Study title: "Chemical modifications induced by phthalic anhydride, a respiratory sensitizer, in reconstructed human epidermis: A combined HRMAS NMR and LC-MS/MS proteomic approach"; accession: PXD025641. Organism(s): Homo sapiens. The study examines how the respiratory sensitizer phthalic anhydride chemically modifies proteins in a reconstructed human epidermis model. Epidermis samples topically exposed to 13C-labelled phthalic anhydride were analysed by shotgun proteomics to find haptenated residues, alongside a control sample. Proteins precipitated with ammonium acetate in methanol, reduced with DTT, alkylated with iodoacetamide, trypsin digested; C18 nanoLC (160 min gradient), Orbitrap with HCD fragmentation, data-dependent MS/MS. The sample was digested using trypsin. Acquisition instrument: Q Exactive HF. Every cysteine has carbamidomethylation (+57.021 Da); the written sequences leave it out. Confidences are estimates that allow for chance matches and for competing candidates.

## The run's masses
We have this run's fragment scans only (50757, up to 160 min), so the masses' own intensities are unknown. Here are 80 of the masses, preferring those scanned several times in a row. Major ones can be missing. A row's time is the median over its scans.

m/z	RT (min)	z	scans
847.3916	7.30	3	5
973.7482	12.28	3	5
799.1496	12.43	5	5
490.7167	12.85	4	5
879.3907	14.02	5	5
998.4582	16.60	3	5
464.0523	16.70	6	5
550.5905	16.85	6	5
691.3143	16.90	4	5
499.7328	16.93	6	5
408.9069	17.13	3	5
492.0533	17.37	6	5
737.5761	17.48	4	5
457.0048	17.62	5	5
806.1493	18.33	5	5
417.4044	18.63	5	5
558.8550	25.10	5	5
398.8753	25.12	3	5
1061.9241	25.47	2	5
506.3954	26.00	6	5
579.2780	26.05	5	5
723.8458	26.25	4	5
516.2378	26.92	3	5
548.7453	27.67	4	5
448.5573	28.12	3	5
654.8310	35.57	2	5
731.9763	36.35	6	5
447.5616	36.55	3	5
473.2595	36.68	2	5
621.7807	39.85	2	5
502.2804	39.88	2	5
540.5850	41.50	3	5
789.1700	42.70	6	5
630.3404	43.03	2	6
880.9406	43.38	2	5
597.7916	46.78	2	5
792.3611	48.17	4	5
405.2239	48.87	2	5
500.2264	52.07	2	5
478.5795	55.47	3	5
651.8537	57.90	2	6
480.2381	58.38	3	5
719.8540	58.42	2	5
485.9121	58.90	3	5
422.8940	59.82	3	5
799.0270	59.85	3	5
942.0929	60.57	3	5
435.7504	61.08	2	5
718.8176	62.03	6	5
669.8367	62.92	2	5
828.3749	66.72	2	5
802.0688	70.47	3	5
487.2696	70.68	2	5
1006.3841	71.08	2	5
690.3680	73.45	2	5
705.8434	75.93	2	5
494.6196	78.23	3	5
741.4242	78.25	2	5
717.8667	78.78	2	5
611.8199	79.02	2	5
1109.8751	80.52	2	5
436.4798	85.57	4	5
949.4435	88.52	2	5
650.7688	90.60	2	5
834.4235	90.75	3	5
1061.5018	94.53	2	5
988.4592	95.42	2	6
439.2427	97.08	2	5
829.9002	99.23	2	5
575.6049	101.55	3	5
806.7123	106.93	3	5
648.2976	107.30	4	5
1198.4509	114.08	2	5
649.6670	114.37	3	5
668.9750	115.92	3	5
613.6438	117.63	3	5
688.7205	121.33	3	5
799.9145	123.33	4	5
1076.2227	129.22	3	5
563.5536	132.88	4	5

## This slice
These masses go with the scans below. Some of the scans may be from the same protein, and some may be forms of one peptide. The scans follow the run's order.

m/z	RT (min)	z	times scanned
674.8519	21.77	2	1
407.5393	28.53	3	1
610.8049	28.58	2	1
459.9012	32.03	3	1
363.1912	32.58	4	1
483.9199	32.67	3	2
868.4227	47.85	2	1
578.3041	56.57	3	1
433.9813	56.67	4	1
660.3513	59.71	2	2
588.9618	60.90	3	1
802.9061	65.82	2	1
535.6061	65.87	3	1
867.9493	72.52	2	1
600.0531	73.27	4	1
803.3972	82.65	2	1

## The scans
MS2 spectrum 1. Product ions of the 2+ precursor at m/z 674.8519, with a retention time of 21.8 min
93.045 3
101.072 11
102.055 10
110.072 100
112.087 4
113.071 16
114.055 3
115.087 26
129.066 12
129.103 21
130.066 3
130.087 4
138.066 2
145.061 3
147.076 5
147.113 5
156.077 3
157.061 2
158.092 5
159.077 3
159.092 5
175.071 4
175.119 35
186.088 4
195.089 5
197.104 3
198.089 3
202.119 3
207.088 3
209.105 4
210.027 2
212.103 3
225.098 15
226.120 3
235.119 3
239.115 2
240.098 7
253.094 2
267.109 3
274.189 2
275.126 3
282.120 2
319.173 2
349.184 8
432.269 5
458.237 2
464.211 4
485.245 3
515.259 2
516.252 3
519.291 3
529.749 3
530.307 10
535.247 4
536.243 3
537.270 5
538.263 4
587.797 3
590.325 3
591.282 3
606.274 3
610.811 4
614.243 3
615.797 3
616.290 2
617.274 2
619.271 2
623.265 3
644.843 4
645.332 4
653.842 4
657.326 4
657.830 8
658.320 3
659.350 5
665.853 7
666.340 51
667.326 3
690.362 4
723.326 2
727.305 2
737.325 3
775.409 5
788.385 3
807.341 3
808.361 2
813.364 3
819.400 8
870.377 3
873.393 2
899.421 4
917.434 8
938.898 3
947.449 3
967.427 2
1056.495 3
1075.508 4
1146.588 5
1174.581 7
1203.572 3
Best match: KFREEEQQVR
How sure: firm, 99%
Protein: Trichohyalin (TCHH, Q07283)
Peak identities:
mz,ion
175.119,y1 +R
274.189,y2 +V
530.307,y4 +QQ
659.350,y5 +E
788.385,y6 +E
917.434,y7 +E
537.270,y8^2 +R
610.811,y9^2 +F
432.269,b3 +KFR
690.362,b5 +EE
819.400,b6 +E
947.449,b7 +Q
1075.508,b8 +Q
538.263,b8^2
1174.581,b9 +V
587.797,b9^2
158.092,y1-NH3
899.421,y7-H2O
1056.495,y8-NH3
1203.572,y9-NH3
529.749,b8-NH3^2
1146.588,a9
665.853,p-H2O^2
666.340,p-NH3^2
101.072,immonium Q
102.055,immonium E
112.087,immonium R-NH3

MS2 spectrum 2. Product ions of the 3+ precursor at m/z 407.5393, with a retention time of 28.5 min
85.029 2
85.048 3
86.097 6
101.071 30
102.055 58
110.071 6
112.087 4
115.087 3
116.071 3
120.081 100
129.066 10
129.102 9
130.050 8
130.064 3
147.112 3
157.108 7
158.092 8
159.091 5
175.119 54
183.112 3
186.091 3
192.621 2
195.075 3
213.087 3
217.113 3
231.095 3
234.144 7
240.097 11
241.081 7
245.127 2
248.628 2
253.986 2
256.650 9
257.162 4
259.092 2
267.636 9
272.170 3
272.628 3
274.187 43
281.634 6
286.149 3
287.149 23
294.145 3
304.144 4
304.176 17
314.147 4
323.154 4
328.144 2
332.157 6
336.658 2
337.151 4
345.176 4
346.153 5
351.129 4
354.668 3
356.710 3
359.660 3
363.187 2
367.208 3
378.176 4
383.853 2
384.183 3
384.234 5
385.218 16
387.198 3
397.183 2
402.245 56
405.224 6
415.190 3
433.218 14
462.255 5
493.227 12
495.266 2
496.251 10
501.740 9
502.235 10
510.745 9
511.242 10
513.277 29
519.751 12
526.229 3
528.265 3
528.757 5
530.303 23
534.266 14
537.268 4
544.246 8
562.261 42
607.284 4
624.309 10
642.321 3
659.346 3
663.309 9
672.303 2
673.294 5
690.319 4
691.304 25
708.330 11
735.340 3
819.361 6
Relative to scan 1, the neutral mass is about 128.09 Da lighter. Recurring here: scan 1's y1, y2, y4, y5 and y8^2. Shifted by that mass: that scan's b3 to 304.176 (b2 here), b5 to 562.261 (b4 here), b6 to 691.304 (b5 here), b7 to 819.361 (b6 here).
Best match: FREEEQQVR
How sure: firm, 99%
Protein: Trichohyalin (TCHH, Q07283)
Peak identities:
mz,ion
175.119,y1 +R
274.187,y2 +V
402.245,y3 +Q
530.303,y4 +Q
659.346,y5 +E
537.268,y8^2 +REE
304.176,b2 +FR
433.218,b3 +E
217.113,b3^2
562.261,b4 +E
281.634,b4^2
691.304,b5 +E
346.153,b5^2
819.361,b6 +Q
157.108,y1-H2O
158.092,y1-NH3
257.162,y2-NH3
384.234,y3-H2O
385.218,y3-NH3
513.277,y4-NH3
642.321,y5-NH3
528.265,y8-H2O^2
528.757,y8-NH3^2
287.149,b2-NH3
544.246,b4-H2O
272.628,b4-H2O^2
673.294,b5-H2O
337.151,b5-H2O^2
405.224,a3
534.266,a4
663.309,a5
231.095,EE-CO internal
241.081,EE-H2O internal
259.092,EE internal
286.149,RE internal
397.183,REE-H2O internal
415.190,REE internal
101.071,immonium Q
102.055,immonium E
112.087,immonium R-NH3
120.081,immonium F

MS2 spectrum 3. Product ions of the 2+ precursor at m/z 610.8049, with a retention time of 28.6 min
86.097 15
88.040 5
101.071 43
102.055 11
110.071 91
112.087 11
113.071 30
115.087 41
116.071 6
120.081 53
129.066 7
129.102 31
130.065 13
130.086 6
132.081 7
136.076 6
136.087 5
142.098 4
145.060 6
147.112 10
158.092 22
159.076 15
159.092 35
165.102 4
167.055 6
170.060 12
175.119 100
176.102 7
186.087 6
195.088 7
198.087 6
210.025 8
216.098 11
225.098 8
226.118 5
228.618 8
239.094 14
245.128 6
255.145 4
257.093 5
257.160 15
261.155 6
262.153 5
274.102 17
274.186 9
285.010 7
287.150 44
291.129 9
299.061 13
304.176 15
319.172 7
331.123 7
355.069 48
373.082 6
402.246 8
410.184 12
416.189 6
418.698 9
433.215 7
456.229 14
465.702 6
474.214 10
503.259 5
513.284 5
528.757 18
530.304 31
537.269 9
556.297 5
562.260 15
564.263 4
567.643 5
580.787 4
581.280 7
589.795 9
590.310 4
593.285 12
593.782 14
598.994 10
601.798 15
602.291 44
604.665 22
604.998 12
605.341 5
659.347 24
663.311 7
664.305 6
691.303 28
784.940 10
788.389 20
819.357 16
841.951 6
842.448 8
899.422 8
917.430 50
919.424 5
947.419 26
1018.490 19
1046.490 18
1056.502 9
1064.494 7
The same neutral mass as scan 2, in a different charge state and at about the same time. The peaks in common include that scan's b5, b6, y1, y2, y3, y4, y5 and y8^2.
Best match: FREEEQQVR
How sure: firm, 99%
Protein: Trichohyalin (TCHH, Q07283)
Peak identities:
mz,ion
175.119,y1 +R
274.186,y2 +V
402.246,y3 +Q
530.304,y4 +Q
659.347,y5 +E
788.389,y6 +E
917.430,y7 +E
537.269,y8^2 +R
304.176,b2 +FR
433.215,b3 +E
562.260,b4 +E
691.303,b5 +E
819.357,b6 +Q
410.184,b6^2
947.419,b7 +Q
474.214,b7^2
1046.490,b8 +V
158.092,y1-NH3
257.160,y2-NH3
899.422,y7-H2O
1056.502,y8-NH3
528.757,y8-NH3^2
287.150,b2-NH3
416.189,b3-NH3
465.702,b7-NH3^2
663.311,a5
919.424,a7
1018.490,a8
601.798,p-H2O^2
602.291,p-NH3^2
101.071,immonium Q
102.055,immonium E
112.087,immonium R-NH3
120.081,immonium F

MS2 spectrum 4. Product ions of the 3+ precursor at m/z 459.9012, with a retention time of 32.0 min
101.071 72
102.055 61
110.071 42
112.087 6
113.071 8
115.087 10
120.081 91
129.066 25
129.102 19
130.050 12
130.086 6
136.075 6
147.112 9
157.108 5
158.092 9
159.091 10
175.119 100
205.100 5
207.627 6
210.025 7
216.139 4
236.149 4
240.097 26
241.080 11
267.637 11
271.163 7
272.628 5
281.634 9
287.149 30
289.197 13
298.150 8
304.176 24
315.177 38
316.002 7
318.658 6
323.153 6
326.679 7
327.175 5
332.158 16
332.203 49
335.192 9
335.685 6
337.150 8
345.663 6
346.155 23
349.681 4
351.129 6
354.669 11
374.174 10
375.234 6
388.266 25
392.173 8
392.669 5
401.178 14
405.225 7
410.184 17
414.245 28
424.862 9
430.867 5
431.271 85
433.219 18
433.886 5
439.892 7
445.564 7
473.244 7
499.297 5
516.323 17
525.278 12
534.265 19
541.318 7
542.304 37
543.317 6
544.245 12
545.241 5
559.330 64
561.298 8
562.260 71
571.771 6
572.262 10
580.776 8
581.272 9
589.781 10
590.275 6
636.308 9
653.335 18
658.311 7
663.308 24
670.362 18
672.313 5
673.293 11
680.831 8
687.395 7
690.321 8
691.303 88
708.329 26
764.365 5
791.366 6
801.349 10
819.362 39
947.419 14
Compared with scan 2, the neutral mass is about 157.09 Da heavier. The peaks in common include that scan's b2, b3, b4, b4^2, b5, b5^2, b6 and y1. Shifted by that mass: scan 2's y2 to 431.271 (y3 here), y3 to 559.330 (y4 here), y4 to 687.395 (y5 here).
Best match: FREEEQQVR[Deamidated]R
How sure: good, 90%
Protein: Trichohyalin (TCHH, Q07283)
Peak identities:
mz,ion
175.119,y1 +R
332.203,y2 +R[Deamidated]
431.271,y3 +V
216.139,y3^2
559.330,y4 +Q
687.395,y5 +Q
473.244,y7^2 +EE
304.176,b2 +FR
433.219,b3 +E
562.260,b4 +E
281.634,b4^2
691.303,b5 +E
346.155,b5^2
819.362,b6 +Q
410.184,b6^2
947.419,b7 +Q
157.108,y1-H2O
158.092,y1-NH3
315.177,y2-NH3
414.245,y3-NH3
207.627,y3-NH3^2
541.318,y4-H2O
542.304,y4-NH3
670.362,y5-NH3
335.685,y5-NH3^2
287.149,b2-NH3
544.245,b4-H2O
272.628,b4-H2O^2
673.293,b5-H2O
337.150,b5-H2O^2
801.349,b6-H2O
401.178,b6-H2O^2
405.225,a3
534.265,a4
663.308,a5
791.366,a6
101.071,immonium Q
102.055,immonium E
112.087,immonium R-NH3
120.081,immonium F

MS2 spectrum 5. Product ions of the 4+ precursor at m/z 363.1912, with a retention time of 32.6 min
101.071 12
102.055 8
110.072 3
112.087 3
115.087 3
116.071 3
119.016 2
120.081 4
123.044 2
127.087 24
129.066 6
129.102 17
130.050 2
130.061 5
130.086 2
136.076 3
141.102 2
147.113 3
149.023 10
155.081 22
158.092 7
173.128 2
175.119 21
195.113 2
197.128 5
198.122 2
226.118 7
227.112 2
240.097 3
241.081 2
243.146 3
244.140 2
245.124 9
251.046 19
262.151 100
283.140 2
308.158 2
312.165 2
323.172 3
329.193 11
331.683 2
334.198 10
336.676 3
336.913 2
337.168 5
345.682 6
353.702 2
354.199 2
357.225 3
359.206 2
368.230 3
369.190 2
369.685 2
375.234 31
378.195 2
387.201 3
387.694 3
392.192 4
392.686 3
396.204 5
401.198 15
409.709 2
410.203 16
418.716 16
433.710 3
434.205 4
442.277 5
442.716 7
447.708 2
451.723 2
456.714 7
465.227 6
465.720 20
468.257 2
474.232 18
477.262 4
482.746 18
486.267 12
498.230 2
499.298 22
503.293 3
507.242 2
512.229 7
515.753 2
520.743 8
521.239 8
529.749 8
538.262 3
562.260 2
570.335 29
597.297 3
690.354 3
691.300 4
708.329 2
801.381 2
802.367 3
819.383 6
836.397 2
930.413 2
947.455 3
Best match: KFREEEQQLSR
How sure: firm, 99%
Protein: Trichohyalin (TCHH, Q07283)
Peak identities:
mz,ion
175.119,y1 +R
262.151,y2 +S
375.234,y3 +L
503.293,y4 +Q
690.354,b5
345.682,b5^2
410.203,b6^2 +E
947.455,b7 +Q
474.232,b7^2
538.262,b8^2 +Q
158.092,y1-NH3
244.140,y2-H2O
245.124,y2-NH3
357.225,y3-H2O
486.267,y4-NH3
243.146,y4-H2O^2
336.676,b5-H2O^2
337.168,b5-NH3^2
801.381,b6-H2O
802.367,b6-NH3
401.198,b6-H2O^2
465.227,b7-H2O^2
465.720,b7-NH3^2
529.749,b8-NH3^2
562.260,FREE internal
101.071,immonium Q
102.055,immonium E
112.087,immonium R-NH3
120.081,immonium F
Likely co-fragmented peptide: GPAGLGPR (2+), giving b2 155.081, b3 226.118, b4 283.140, y3 329.193, y4 442.277, y5 499.298, y6 570.335

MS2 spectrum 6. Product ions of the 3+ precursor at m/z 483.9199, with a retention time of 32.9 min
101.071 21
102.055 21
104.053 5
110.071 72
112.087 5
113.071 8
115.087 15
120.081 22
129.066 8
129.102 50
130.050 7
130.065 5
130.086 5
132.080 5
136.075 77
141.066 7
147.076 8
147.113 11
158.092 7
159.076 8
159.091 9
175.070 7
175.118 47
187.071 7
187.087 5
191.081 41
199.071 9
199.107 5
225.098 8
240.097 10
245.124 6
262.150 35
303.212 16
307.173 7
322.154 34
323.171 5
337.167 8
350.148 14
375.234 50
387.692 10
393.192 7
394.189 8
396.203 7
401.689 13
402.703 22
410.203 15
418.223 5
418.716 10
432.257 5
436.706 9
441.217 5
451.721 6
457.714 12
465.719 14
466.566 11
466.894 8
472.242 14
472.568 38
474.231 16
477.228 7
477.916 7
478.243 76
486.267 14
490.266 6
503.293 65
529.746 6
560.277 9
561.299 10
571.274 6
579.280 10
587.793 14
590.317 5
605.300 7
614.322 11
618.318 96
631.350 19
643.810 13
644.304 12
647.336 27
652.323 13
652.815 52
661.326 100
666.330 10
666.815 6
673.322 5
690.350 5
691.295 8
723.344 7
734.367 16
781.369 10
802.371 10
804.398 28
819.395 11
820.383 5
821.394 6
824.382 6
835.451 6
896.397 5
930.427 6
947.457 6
The same neutral mass as scan 5, in a different charge state and at about the same time. Recurring here: scan 5's b5, b6^2, b7, b7^2, y1, y2, y3 and y4.
Best match: KFREEEQQLSR
How sure: firm, 99%
Protein: Trichohyalin (TCHH, Q07283)
Peak identities:
mz,ion
175.118,y1 +R
262.150,y2 +S
375.234,y3 +L
503.293,y4 +Q
631.350,y5 +Q
587.793,y9^2
661.326,y10^2 +F
441.217,y10^3
690.350,b5
819.395,b6 +E
410.203,b6^2
947.457,b7 +Q
474.231,b7^2
158.092,y1-NH3
245.124,y2-NH3
486.267,y4-NH3
614.322,y5-NH3
307.173,y5-H2O^2
436.706,y7-NH3^2
579.280,y9-NH3^2
652.323,y10-H2O^2
652.815,y10-NH3^2
673.322,b5-NH3
337.167,b5-NH3^2
802.371,b6-NH3
401.689,b6-NH3^2
930.427,b7-NH3
465.719,b7-NH3^2
529.746,b8-NH3^2
477.916,p-H2O^3
478.243,p-NH3^3
101.071,immonium Q
102.055,immonium E
112.087,immonium R-NH3
120.081,immonium F

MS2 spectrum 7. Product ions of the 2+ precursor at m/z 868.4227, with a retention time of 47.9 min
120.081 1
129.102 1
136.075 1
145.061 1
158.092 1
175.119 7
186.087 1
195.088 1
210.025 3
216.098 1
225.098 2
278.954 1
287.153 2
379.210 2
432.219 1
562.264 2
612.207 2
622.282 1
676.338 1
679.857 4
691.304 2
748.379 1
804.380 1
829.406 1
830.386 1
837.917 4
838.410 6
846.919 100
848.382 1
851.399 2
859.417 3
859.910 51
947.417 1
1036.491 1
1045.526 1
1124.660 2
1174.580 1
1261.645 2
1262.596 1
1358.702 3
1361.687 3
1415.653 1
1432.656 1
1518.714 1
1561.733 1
Best match: FREEEQQLSR[Deamidated]QER
How sure: fair, 70%
Could also be: another sequence or form (speculative, 30%)
Protein: Trichohyalin (TCHH, Q07283), if the peptide is right
Peak identities:
mz,ion
175.119,y1 +R
432.219,y3 +QE
676.338,y5 +SR[Deamidated]
1045.526,y8 +QQL
1174.580,y9 +E
562.264,b4
691.304,b5 +E
947.417,b7 +QQ
1432.656,b11
1561.733,b12 +E
158.092,y1-NH3
287.153,b2-NH3
1415.653,b11-NH3
859.417,p-H2O^2
859.910,p-NH3^2
120.081,immonium F

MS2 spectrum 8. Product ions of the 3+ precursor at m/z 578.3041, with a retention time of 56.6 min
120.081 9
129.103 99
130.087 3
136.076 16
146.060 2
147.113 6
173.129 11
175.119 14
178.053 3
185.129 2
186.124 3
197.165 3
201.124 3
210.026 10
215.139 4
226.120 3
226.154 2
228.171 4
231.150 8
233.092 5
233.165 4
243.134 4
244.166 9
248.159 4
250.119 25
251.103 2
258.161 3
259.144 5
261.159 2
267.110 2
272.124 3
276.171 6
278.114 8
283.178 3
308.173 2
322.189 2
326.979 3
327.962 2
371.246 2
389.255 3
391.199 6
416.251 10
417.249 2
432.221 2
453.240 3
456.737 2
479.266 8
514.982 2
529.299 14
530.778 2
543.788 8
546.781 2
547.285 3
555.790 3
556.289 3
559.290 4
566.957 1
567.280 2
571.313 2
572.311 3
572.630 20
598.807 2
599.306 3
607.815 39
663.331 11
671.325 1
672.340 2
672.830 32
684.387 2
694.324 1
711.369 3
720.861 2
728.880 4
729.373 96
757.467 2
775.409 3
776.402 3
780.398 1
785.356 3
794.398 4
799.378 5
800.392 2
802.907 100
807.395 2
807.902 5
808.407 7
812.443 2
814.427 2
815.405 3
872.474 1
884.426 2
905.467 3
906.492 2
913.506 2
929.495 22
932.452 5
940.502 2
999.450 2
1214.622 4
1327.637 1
Best match: KFLEEEQQLRQER
How sure: firm, 99%
Protein: Trichohyalin (TCHH, Q07283)
Peak identities:
mz,ion
175.119,y1 +R
432.221,y3 +QE
479.266,y7^2
543.788,y8^2 +E
672.830,y10^2 +EE
729.373,y11^2 +L
802.907,y12^2 +F
276.171,b2 +KF
389.255,b3 +L
684.387,y5-NH3
812.443,y6-NH3
940.502,y7-NH3
599.306,y9-H2O^2
1327.637,y10-NH3
720.861,y11-NH3^2
794.398,y12-NH3^2
258.161,b2-H2O
259.144,b2-NH3
371.246,b3-H2O
186.124,b3-H2O^2
572.630,p-NH3^3
215.139,LE-CO internal
233.165,FL-CO internal
243.134,LE internal
261.159,FL internal
120.081,immonium F

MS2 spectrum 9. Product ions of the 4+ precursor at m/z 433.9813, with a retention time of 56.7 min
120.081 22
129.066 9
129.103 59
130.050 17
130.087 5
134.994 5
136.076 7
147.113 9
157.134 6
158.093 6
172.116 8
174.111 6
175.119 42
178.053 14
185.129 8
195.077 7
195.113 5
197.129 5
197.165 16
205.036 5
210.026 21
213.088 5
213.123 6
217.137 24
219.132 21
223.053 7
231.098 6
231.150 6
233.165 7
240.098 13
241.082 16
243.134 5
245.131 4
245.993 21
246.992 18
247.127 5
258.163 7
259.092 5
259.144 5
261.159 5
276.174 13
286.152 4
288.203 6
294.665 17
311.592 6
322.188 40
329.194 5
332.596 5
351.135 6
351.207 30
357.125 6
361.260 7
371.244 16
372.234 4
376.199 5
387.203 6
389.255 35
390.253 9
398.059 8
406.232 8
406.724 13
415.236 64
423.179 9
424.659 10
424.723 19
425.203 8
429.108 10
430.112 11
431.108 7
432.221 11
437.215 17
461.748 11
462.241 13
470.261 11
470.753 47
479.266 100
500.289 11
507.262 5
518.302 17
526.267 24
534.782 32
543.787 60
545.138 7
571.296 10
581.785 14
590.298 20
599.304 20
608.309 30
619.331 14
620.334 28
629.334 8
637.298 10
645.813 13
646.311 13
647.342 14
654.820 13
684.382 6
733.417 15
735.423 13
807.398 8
Same neutral mass as scan 8, at another charge and at about the same time. The peaks in common include scan 8's b2, b3, y1, y3, y7^2 and y8^2.
Best match: KFLEEEQQLRQER
How sure: firm, 99%
Protein: Trichohyalin (TCHH, Q07283)
Peak identities:
mz,ion
175.119,y1 +R
432.221,y3 +QE
294.665,y4^2 +R
351.207,y5^2 +L
415.236,y6^2 +Q
479.266,y7^2 +Q
543.787,y8^2 +E
608.309,y9^2 +E
276.174,b2 +KF
389.255,b3 +L
518.302,b4 +E
647.342,b5 +E
158.093,y1-NH3
286.152,y2-H2O
571.296,y4-NH3
684.382,y5-NH3
406.232,y6-H2O^2
406.724,y6-NH3^2
470.261,y7-H2O^2
470.753,y7-NH3^2
534.782,y8-H2O^2
599.304,y9-H2O^2
258.163,b2-H2O
259.144,b2-NH3
371.244,b3-H2O
500.289,b4-H2O
629.334,b5-H2O
361.260,a3
231.098,EE-CO internal
233.165,FL-CO internal
241.082,EE-H2O internal
243.134,LE internal
259.092,EE internal
261.159,FL internal
120.081,immonium F

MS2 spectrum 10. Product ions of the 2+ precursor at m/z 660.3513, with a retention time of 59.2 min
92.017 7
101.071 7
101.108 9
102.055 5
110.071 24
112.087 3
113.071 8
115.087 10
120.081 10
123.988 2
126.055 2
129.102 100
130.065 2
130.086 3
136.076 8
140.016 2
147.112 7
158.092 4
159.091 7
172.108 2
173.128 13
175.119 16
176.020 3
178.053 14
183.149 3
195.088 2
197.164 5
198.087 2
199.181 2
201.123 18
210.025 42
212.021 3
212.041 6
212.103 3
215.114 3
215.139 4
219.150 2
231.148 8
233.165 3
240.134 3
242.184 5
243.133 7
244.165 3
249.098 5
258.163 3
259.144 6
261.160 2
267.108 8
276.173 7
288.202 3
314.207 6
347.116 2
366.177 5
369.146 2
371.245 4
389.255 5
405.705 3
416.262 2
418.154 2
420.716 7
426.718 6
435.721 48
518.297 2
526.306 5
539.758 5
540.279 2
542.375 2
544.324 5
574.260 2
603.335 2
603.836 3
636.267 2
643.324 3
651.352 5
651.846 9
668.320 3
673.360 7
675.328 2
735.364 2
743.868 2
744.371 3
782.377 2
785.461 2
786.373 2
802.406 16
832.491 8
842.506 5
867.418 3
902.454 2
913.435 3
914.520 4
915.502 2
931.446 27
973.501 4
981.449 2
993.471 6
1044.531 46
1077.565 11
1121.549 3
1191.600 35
Compared with scan 8, the neutral mass is about 413.20 Da lighter. The peaks in common include scan 8's b2, b3 and y1.
Best match: KFLEEEQQLR
How sure: firm, 99%
Protein: Trichohyalin (TCHH, Q07283)
Peak identities:
mz,ion
175.119,y1 +R
288.202,y2 +L
416.262,y3 +Q
544.324,y4 +Q
673.360,y5 +E
802.406,y6 +E
931.446,y7 +E
1044.531,y8 +L
1191.600,y9 +F
276.173,b2 +KF
389.255,b3 +L
518.297,b4 +E
158.092,y1-NH3
526.306,y4-H2O
913.435,y7-H2O
258.163,b2-H2O
259.144,b2-NH3
371.245,b3-H2O
101.108,a1
651.352,p-H2O^2
651.846,p-NH3^2
101.071,immonium Q
102.055,immonium E
112.087,immonium R-NH3
120.081,immonium F

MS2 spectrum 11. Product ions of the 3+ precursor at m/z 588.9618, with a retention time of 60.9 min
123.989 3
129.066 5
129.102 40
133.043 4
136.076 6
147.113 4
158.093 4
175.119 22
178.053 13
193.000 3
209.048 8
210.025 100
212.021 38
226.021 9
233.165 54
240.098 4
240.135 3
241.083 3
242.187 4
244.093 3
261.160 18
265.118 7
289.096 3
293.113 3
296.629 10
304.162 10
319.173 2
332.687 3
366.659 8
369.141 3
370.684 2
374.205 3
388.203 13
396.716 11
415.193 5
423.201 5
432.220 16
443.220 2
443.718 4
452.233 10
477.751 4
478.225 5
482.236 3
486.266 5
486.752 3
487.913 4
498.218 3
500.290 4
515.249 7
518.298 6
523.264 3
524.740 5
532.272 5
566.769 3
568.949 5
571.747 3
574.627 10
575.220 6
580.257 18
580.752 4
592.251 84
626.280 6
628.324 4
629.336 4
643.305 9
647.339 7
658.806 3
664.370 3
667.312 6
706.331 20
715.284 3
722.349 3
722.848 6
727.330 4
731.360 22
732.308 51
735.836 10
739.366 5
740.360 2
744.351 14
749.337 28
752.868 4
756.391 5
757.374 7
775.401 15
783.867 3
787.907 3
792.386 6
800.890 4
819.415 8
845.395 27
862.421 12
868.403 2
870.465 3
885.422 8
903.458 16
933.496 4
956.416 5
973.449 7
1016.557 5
Best match: FLKEEQQLR[Deamidated]CQER
How sure: good, 90%
Protein: Trichohyalin (TCHH, Q07283)
Peak identities:
mz,ion
175.119,y1 +R
304.162,y2 +E
432.220,y3 +Q
592.251,y4 +C
296.629,y4^2
749.337,y5 +R[Deamidated]
862.421,y6 +L
752.868,y11^2
261.160,b2 +FL
518.298,b4 +KE
647.339,b5 +E
775.401,b6 +Q
388.203,b6^2
903.458,b7 +Q
452.233,b7^2
731.360,b11^2
158.093,y1-NH3
415.193,y3-NH3
575.220,y4-NH3
732.308,y5-NH3
366.659,y5-NH3^2
845.395,y6-NH3
423.201,y6-NH3^2
973.449,y7-NH3
744.351,y11-NH3^2
800.890,y12-NH3^2
500.290,b4-H2O
629.336,b5-H2O
443.718,b7-NH3^2
722.848,b11-NH3^2
233.165,a2
242.187,LK internal
289.096,CQ internal
515.249,KEEQ internal
133.043,immonium C(cam)

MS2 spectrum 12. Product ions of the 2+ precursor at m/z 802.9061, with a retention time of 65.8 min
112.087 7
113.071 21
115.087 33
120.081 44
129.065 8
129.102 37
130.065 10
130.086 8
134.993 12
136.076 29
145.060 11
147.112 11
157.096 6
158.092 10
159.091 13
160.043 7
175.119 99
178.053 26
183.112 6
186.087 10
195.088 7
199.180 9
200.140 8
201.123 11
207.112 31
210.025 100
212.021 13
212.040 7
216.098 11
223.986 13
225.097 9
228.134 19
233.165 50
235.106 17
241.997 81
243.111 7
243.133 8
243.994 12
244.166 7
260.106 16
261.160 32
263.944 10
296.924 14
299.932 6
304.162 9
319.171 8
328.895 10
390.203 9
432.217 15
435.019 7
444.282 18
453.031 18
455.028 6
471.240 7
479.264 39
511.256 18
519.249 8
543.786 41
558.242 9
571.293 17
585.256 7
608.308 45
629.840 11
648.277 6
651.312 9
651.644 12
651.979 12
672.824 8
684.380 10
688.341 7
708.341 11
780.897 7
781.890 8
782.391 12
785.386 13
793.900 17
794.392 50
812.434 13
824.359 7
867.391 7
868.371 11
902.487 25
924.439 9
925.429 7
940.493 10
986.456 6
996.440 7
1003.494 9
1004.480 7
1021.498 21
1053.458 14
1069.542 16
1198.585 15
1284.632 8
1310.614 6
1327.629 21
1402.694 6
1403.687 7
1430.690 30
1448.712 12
Relative to scan 8, the neutral mass is about 128.09 Da lighter. The peaks in common include that scan's y1, y3, y7^2, y8^2 and y10^2. Shifted by that mass: that scan's b3 to 261.160 (b2 here).
Best match: FLEEEQQLRQER
How sure: firm, 99%
Protein: Trichohyalin (TCHH, Q07283)
Peak identities:
mz,ion
175.119,y1 +R
304.162,y2 +E
432.217,y3 +Q
479.264,y7^2
543.786,y8^2 +E
608.308,y9^2 +E
672.824,y10^2 +E
261.160,b2 +FL
390.203,b3 +E
519.249,b4 +E
1430.690,b11
158.092,y1-NH3
571.293,y4-NH3
684.380,y5-NH3
812.434,y6-NH3
940.493,y7-NH3
1069.542,y8-NH3
1198.585,y9-NH3
1327.629,y10-NH3
1284.632,b10-NH3
233.165,a2
1402.694,a11
793.900,p-H2O^2
794.392,p-NH3^2
112.087,immonium R-NH3
120.081,immonium F
1403.687,a11+i

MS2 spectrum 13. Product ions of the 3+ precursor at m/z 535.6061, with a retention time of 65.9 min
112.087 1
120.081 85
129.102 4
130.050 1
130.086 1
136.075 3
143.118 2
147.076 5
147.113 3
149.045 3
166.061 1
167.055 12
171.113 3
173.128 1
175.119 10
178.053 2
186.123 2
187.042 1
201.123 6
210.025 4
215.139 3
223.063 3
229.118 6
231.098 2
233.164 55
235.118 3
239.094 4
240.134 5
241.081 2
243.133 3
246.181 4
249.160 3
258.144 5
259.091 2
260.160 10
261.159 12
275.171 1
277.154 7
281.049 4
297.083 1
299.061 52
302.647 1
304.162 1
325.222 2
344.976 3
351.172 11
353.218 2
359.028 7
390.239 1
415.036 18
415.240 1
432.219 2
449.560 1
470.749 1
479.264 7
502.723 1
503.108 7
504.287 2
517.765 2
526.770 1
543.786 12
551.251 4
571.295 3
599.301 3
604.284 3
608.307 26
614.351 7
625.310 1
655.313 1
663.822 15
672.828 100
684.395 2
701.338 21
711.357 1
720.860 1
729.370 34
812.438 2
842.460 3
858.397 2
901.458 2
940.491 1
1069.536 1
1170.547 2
Same neutral mass as scan 12, in a different charge state and at about the same time. Shared peaks include that scan's b2, y1, y2, y3, y7^2, y8^2, y9^2 and y10^2.
Best match: FLEEEQQLRQER
How sure: firm, 99%
Protein: Trichohyalin (TCHH, Q07283)
Peak identities:
mz,ion
175.119,y1 +R
304.162,y2 +E
432.219,y3 +Q
479.264,y7^2
543.786,y8^2 +E
608.307,y9^2 +E
672.828,y10^2 +E
729.370,y11^2 +L
261.159,b2 +FL
571.295,y4-NH3
812.438,y6-NH3
940.491,y7-NH3
470.749,y7-NH3^2
1069.536,y8-NH3
599.301,y9-H2O^2
663.822,y10-H2O^2
720.860,y11-NH3^2
233.164,a2
215.139,LE-CO internal
231.098,EE-CO internal
241.081,EE-H2O internal
243.133,LE internal
259.091,EE internal
112.087,immonium R-NH3
120.081,immonium F

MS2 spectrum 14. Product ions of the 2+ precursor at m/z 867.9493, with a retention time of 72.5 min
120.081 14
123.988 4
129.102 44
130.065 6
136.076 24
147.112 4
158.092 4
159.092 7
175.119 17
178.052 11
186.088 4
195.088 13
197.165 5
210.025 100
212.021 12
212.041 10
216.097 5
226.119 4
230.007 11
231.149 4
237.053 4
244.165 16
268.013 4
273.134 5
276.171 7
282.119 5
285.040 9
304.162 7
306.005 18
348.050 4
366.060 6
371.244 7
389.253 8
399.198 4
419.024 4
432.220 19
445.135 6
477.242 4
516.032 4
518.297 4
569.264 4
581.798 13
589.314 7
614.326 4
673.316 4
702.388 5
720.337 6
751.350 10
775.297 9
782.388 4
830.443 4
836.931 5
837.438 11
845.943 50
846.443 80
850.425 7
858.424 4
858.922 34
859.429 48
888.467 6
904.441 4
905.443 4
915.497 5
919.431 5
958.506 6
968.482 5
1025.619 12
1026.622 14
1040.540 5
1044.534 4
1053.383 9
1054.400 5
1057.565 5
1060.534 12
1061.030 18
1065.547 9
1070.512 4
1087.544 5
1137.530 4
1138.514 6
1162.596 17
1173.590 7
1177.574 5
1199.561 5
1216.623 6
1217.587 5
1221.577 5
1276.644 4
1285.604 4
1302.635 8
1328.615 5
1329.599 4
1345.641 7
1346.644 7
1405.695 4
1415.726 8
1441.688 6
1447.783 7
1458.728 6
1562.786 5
Best match: KFLEEEQQLRQ[Deamidated]ER at M+1
How sure: speculative, 35%
Could also be: KFLEEEQQ[Deamidated]LRQER at M+1 (speculative, 35%); another sequence or form (speculative, 30%)
Protein: Trichohyalin (TCHH, Q07283), if the peptide is right
Peak identities (best match):
mz,ion
175.119,y1 +R
304.162,y2 +E
589.314,y4 +RQ[Deamidated]
702.388,y5 +L
830.443,y6 +Q
958.506,y7 +Q
1087.544,y8 +E
1345.641,y10 +EE
673.316,y10^2
1458.728,y11 +L
276.171,b2 +KF
389.253,b3 +L
518.297,b4 +E
904.441,b7 +EEQ
158.092,y1-NH3
1070.512,y8-NH3
1199.561,y9-NH3
1328.615,y10-NH3
1441.688,y11-NH3
371.244,b3-H2O
858.424,p-H2O^2
858.922,p-NH3^2
120.081,immonium F
859.429,p-NH3^2+i
905.443,b7+i
1346.644,y10+i

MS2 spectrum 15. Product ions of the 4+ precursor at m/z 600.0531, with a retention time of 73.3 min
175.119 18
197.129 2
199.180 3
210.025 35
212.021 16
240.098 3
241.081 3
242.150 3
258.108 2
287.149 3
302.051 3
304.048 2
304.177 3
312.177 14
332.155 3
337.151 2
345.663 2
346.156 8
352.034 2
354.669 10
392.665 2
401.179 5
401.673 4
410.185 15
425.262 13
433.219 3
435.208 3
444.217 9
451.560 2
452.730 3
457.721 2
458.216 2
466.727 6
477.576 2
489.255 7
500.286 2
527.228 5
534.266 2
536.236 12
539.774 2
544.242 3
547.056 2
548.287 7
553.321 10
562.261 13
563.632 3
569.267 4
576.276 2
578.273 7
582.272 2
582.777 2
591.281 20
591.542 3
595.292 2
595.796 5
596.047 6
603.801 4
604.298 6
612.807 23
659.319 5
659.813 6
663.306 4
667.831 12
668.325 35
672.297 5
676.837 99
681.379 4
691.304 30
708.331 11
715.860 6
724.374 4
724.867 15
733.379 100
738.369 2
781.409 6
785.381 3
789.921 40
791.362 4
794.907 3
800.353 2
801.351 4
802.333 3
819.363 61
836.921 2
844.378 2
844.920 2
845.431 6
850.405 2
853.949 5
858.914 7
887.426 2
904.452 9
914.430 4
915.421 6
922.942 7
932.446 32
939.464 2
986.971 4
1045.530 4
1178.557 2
Best match: FREEEQLLQEREEQQLHR
How sure: firm, 99%
Protein: Trichohyalin (TCHH, Q07283)
Peak identities:
mz,ion
175.119,y1 +R
312.177,y2 +H
425.262,y3 +L
553.321,y4 +Q
681.379,y5 +Q
939.464,y7 +EE
548.287,y8^2 +R
612.807,y9^2 +E
676.837,y10^2 +Q
451.560,y10^3
733.379,y11^2 +L
489.255,y11^3
789.921,y12^2 +L
853.949,y13^2 +Q
304.177,b2 +FR
433.219,b3 +E
562.261,b4 +E
691.304,b5 +E
346.156,b5^2
819.363,b6 +Q
410.185,b6^2
932.446,b7 +L
466.727,b7^2
1045.530,b8 +L
858.914,b13^2
922.942,b14^2 +Q
986.971,b15^2 +Q
539.774,y8-NH3^2
603.801,y9-H2O^2
604.298,y9-NH3^2
667.831,y10-H2O^2
668.325,y10-NH3^2
724.374,y11-H2O^2
724.867,y11-NH3^2
781.409,y12-NH3^2
845.431,y13-NH3^2
287.149,b2-NH3
337.151,b5-H2O^2
801.351,b6-H2O
802.333,b6-NH3
401.179,b6-H2O^2
401.673,b6-NH3^2
914.430,b7-H2O
915.421,b7-NH3
457.721,b7-H2O^2
458.216,b7-NH3^2
785.381,b12-H2O^2
850.405,b13-NH3^2
534.266,a4
663.306,a5
791.362,a6
904.452,a7
595.796,p-NH3^4
240.098,EQ-H2O internal
242.150,QL internal
258.108,EQ internal
596.047,p-NH3^4+i

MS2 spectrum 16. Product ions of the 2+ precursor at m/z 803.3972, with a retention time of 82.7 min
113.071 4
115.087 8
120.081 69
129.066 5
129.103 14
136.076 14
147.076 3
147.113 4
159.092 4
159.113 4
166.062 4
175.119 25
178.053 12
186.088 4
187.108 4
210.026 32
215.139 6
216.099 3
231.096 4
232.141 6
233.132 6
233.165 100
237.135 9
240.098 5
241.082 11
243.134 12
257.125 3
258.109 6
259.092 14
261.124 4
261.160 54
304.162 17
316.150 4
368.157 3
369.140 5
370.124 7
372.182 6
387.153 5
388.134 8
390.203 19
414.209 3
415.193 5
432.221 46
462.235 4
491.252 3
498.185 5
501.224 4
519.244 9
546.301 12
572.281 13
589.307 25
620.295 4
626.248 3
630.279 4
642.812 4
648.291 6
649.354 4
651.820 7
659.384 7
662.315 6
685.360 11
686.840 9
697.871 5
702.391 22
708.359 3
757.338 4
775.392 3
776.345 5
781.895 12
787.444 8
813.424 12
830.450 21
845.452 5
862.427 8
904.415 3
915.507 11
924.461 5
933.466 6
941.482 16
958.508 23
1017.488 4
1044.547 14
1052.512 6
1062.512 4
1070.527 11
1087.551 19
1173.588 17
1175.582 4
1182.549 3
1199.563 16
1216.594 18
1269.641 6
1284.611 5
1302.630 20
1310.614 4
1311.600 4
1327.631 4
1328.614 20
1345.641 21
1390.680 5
Relative to scan 12, this peptide measures about 0.98 Da heavier. The peaks in common include scan 12's b2, b3, b4, y1, y2 and y3.
Best match: FLEEEQQLR[Deamidated]QER
How sure: good, 90%
Protein: Trichohyalin (TCHH, Q07283)
Peak identities:
mz,ion
175.119,y1 +R
304.162,y2 +E
432.221,y3 +Q
589.307,y4 +R[Deamidated]
702.391,y5 +L
830.450,y6 +Q
958.508,y7 +Q
1087.551,y8 +E
1216.594,y9 +E
1345.641,y10 +E
261.160,b2 +FL
390.203,b3 +E
519.244,b4 +E
648.291,b5 +E
776.345,b6 +Q
904.415,b7 +Q
1017.488,b8 +L
1302.630,b10 +R[Deamidated]Q
651.820,b10^2
414.209,y3-H2O
415.193,y3-NH3
572.281,y4-NH3
685.360,y5-NH3
813.424,y6-NH3
941.482,y7-NH3
1070.527,y8-NH3
1199.563,y9-NH3
1327.631,y10-H2O
1328.614,y10-NH3
630.279,b5-H2O
642.812,b10-H2O^2
233.165,a2
491.252,a4
620.295,a5
215.139,LE-CO internal
231.096,EE-CO internal
240.098,EQ-H2O internal
241.082,EE-H2O internal
243.134,LE internal
257.125,QQ internal
258.109,EQ internal
259.092,EE internal
369.140,EEQ-H2O internal
370.124,EEE-H2O internal
387.153,EEQ internal
388.134,EEE internal
120.081,immonium F

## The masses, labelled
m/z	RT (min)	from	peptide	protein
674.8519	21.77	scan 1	KFREEEQQVR	TCHH
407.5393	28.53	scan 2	FREEEQQVR	TCHH
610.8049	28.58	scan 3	FREEEQQVR	TCHH
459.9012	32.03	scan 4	FREEEQQVR[Deamidated]R	TCHH
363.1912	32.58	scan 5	KFREEEQQLSR	TCHH
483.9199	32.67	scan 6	KFREEEQQLSR	TCHH
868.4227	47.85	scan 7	FREEEQQLSR[Deamidated]QER (uncertain)	TCHH, if the peptide is right
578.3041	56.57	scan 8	KFLEEEQQLRQER	TCHH
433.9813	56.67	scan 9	KFLEEEQQLRQER	TCHH
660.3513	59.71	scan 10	KFLEEEQQLR	TCHH
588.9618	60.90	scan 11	FLKEEQQLR[Deamidated]CQER	TCHH
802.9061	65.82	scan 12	FLEEEQQLRQER	TCHH
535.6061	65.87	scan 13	FLEEEQQLRQER	TCHH
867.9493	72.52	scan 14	KFLEEEQQLRQ[Deamidated]ER at M+1 (only a guess)	TCHH, if the peptide is right
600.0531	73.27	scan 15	FREEEQLLQEREEQQLHR	TCHH
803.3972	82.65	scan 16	FLEEEQQLR[Deamidated]QER	TCHH

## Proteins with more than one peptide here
- Scans 1, 2, 3, 4, 5, 6, 8, 9, 10, 11, 12, 13, 15 and 16: 9 peptides of Trichohyalin (TCHH, Q07283). These scans cover residues 1392-1404, 1415-1425, 1431-1441, 1447-1459 and 1463-1480 of its 1943 residues. Scans 7 and 14 may belong here too.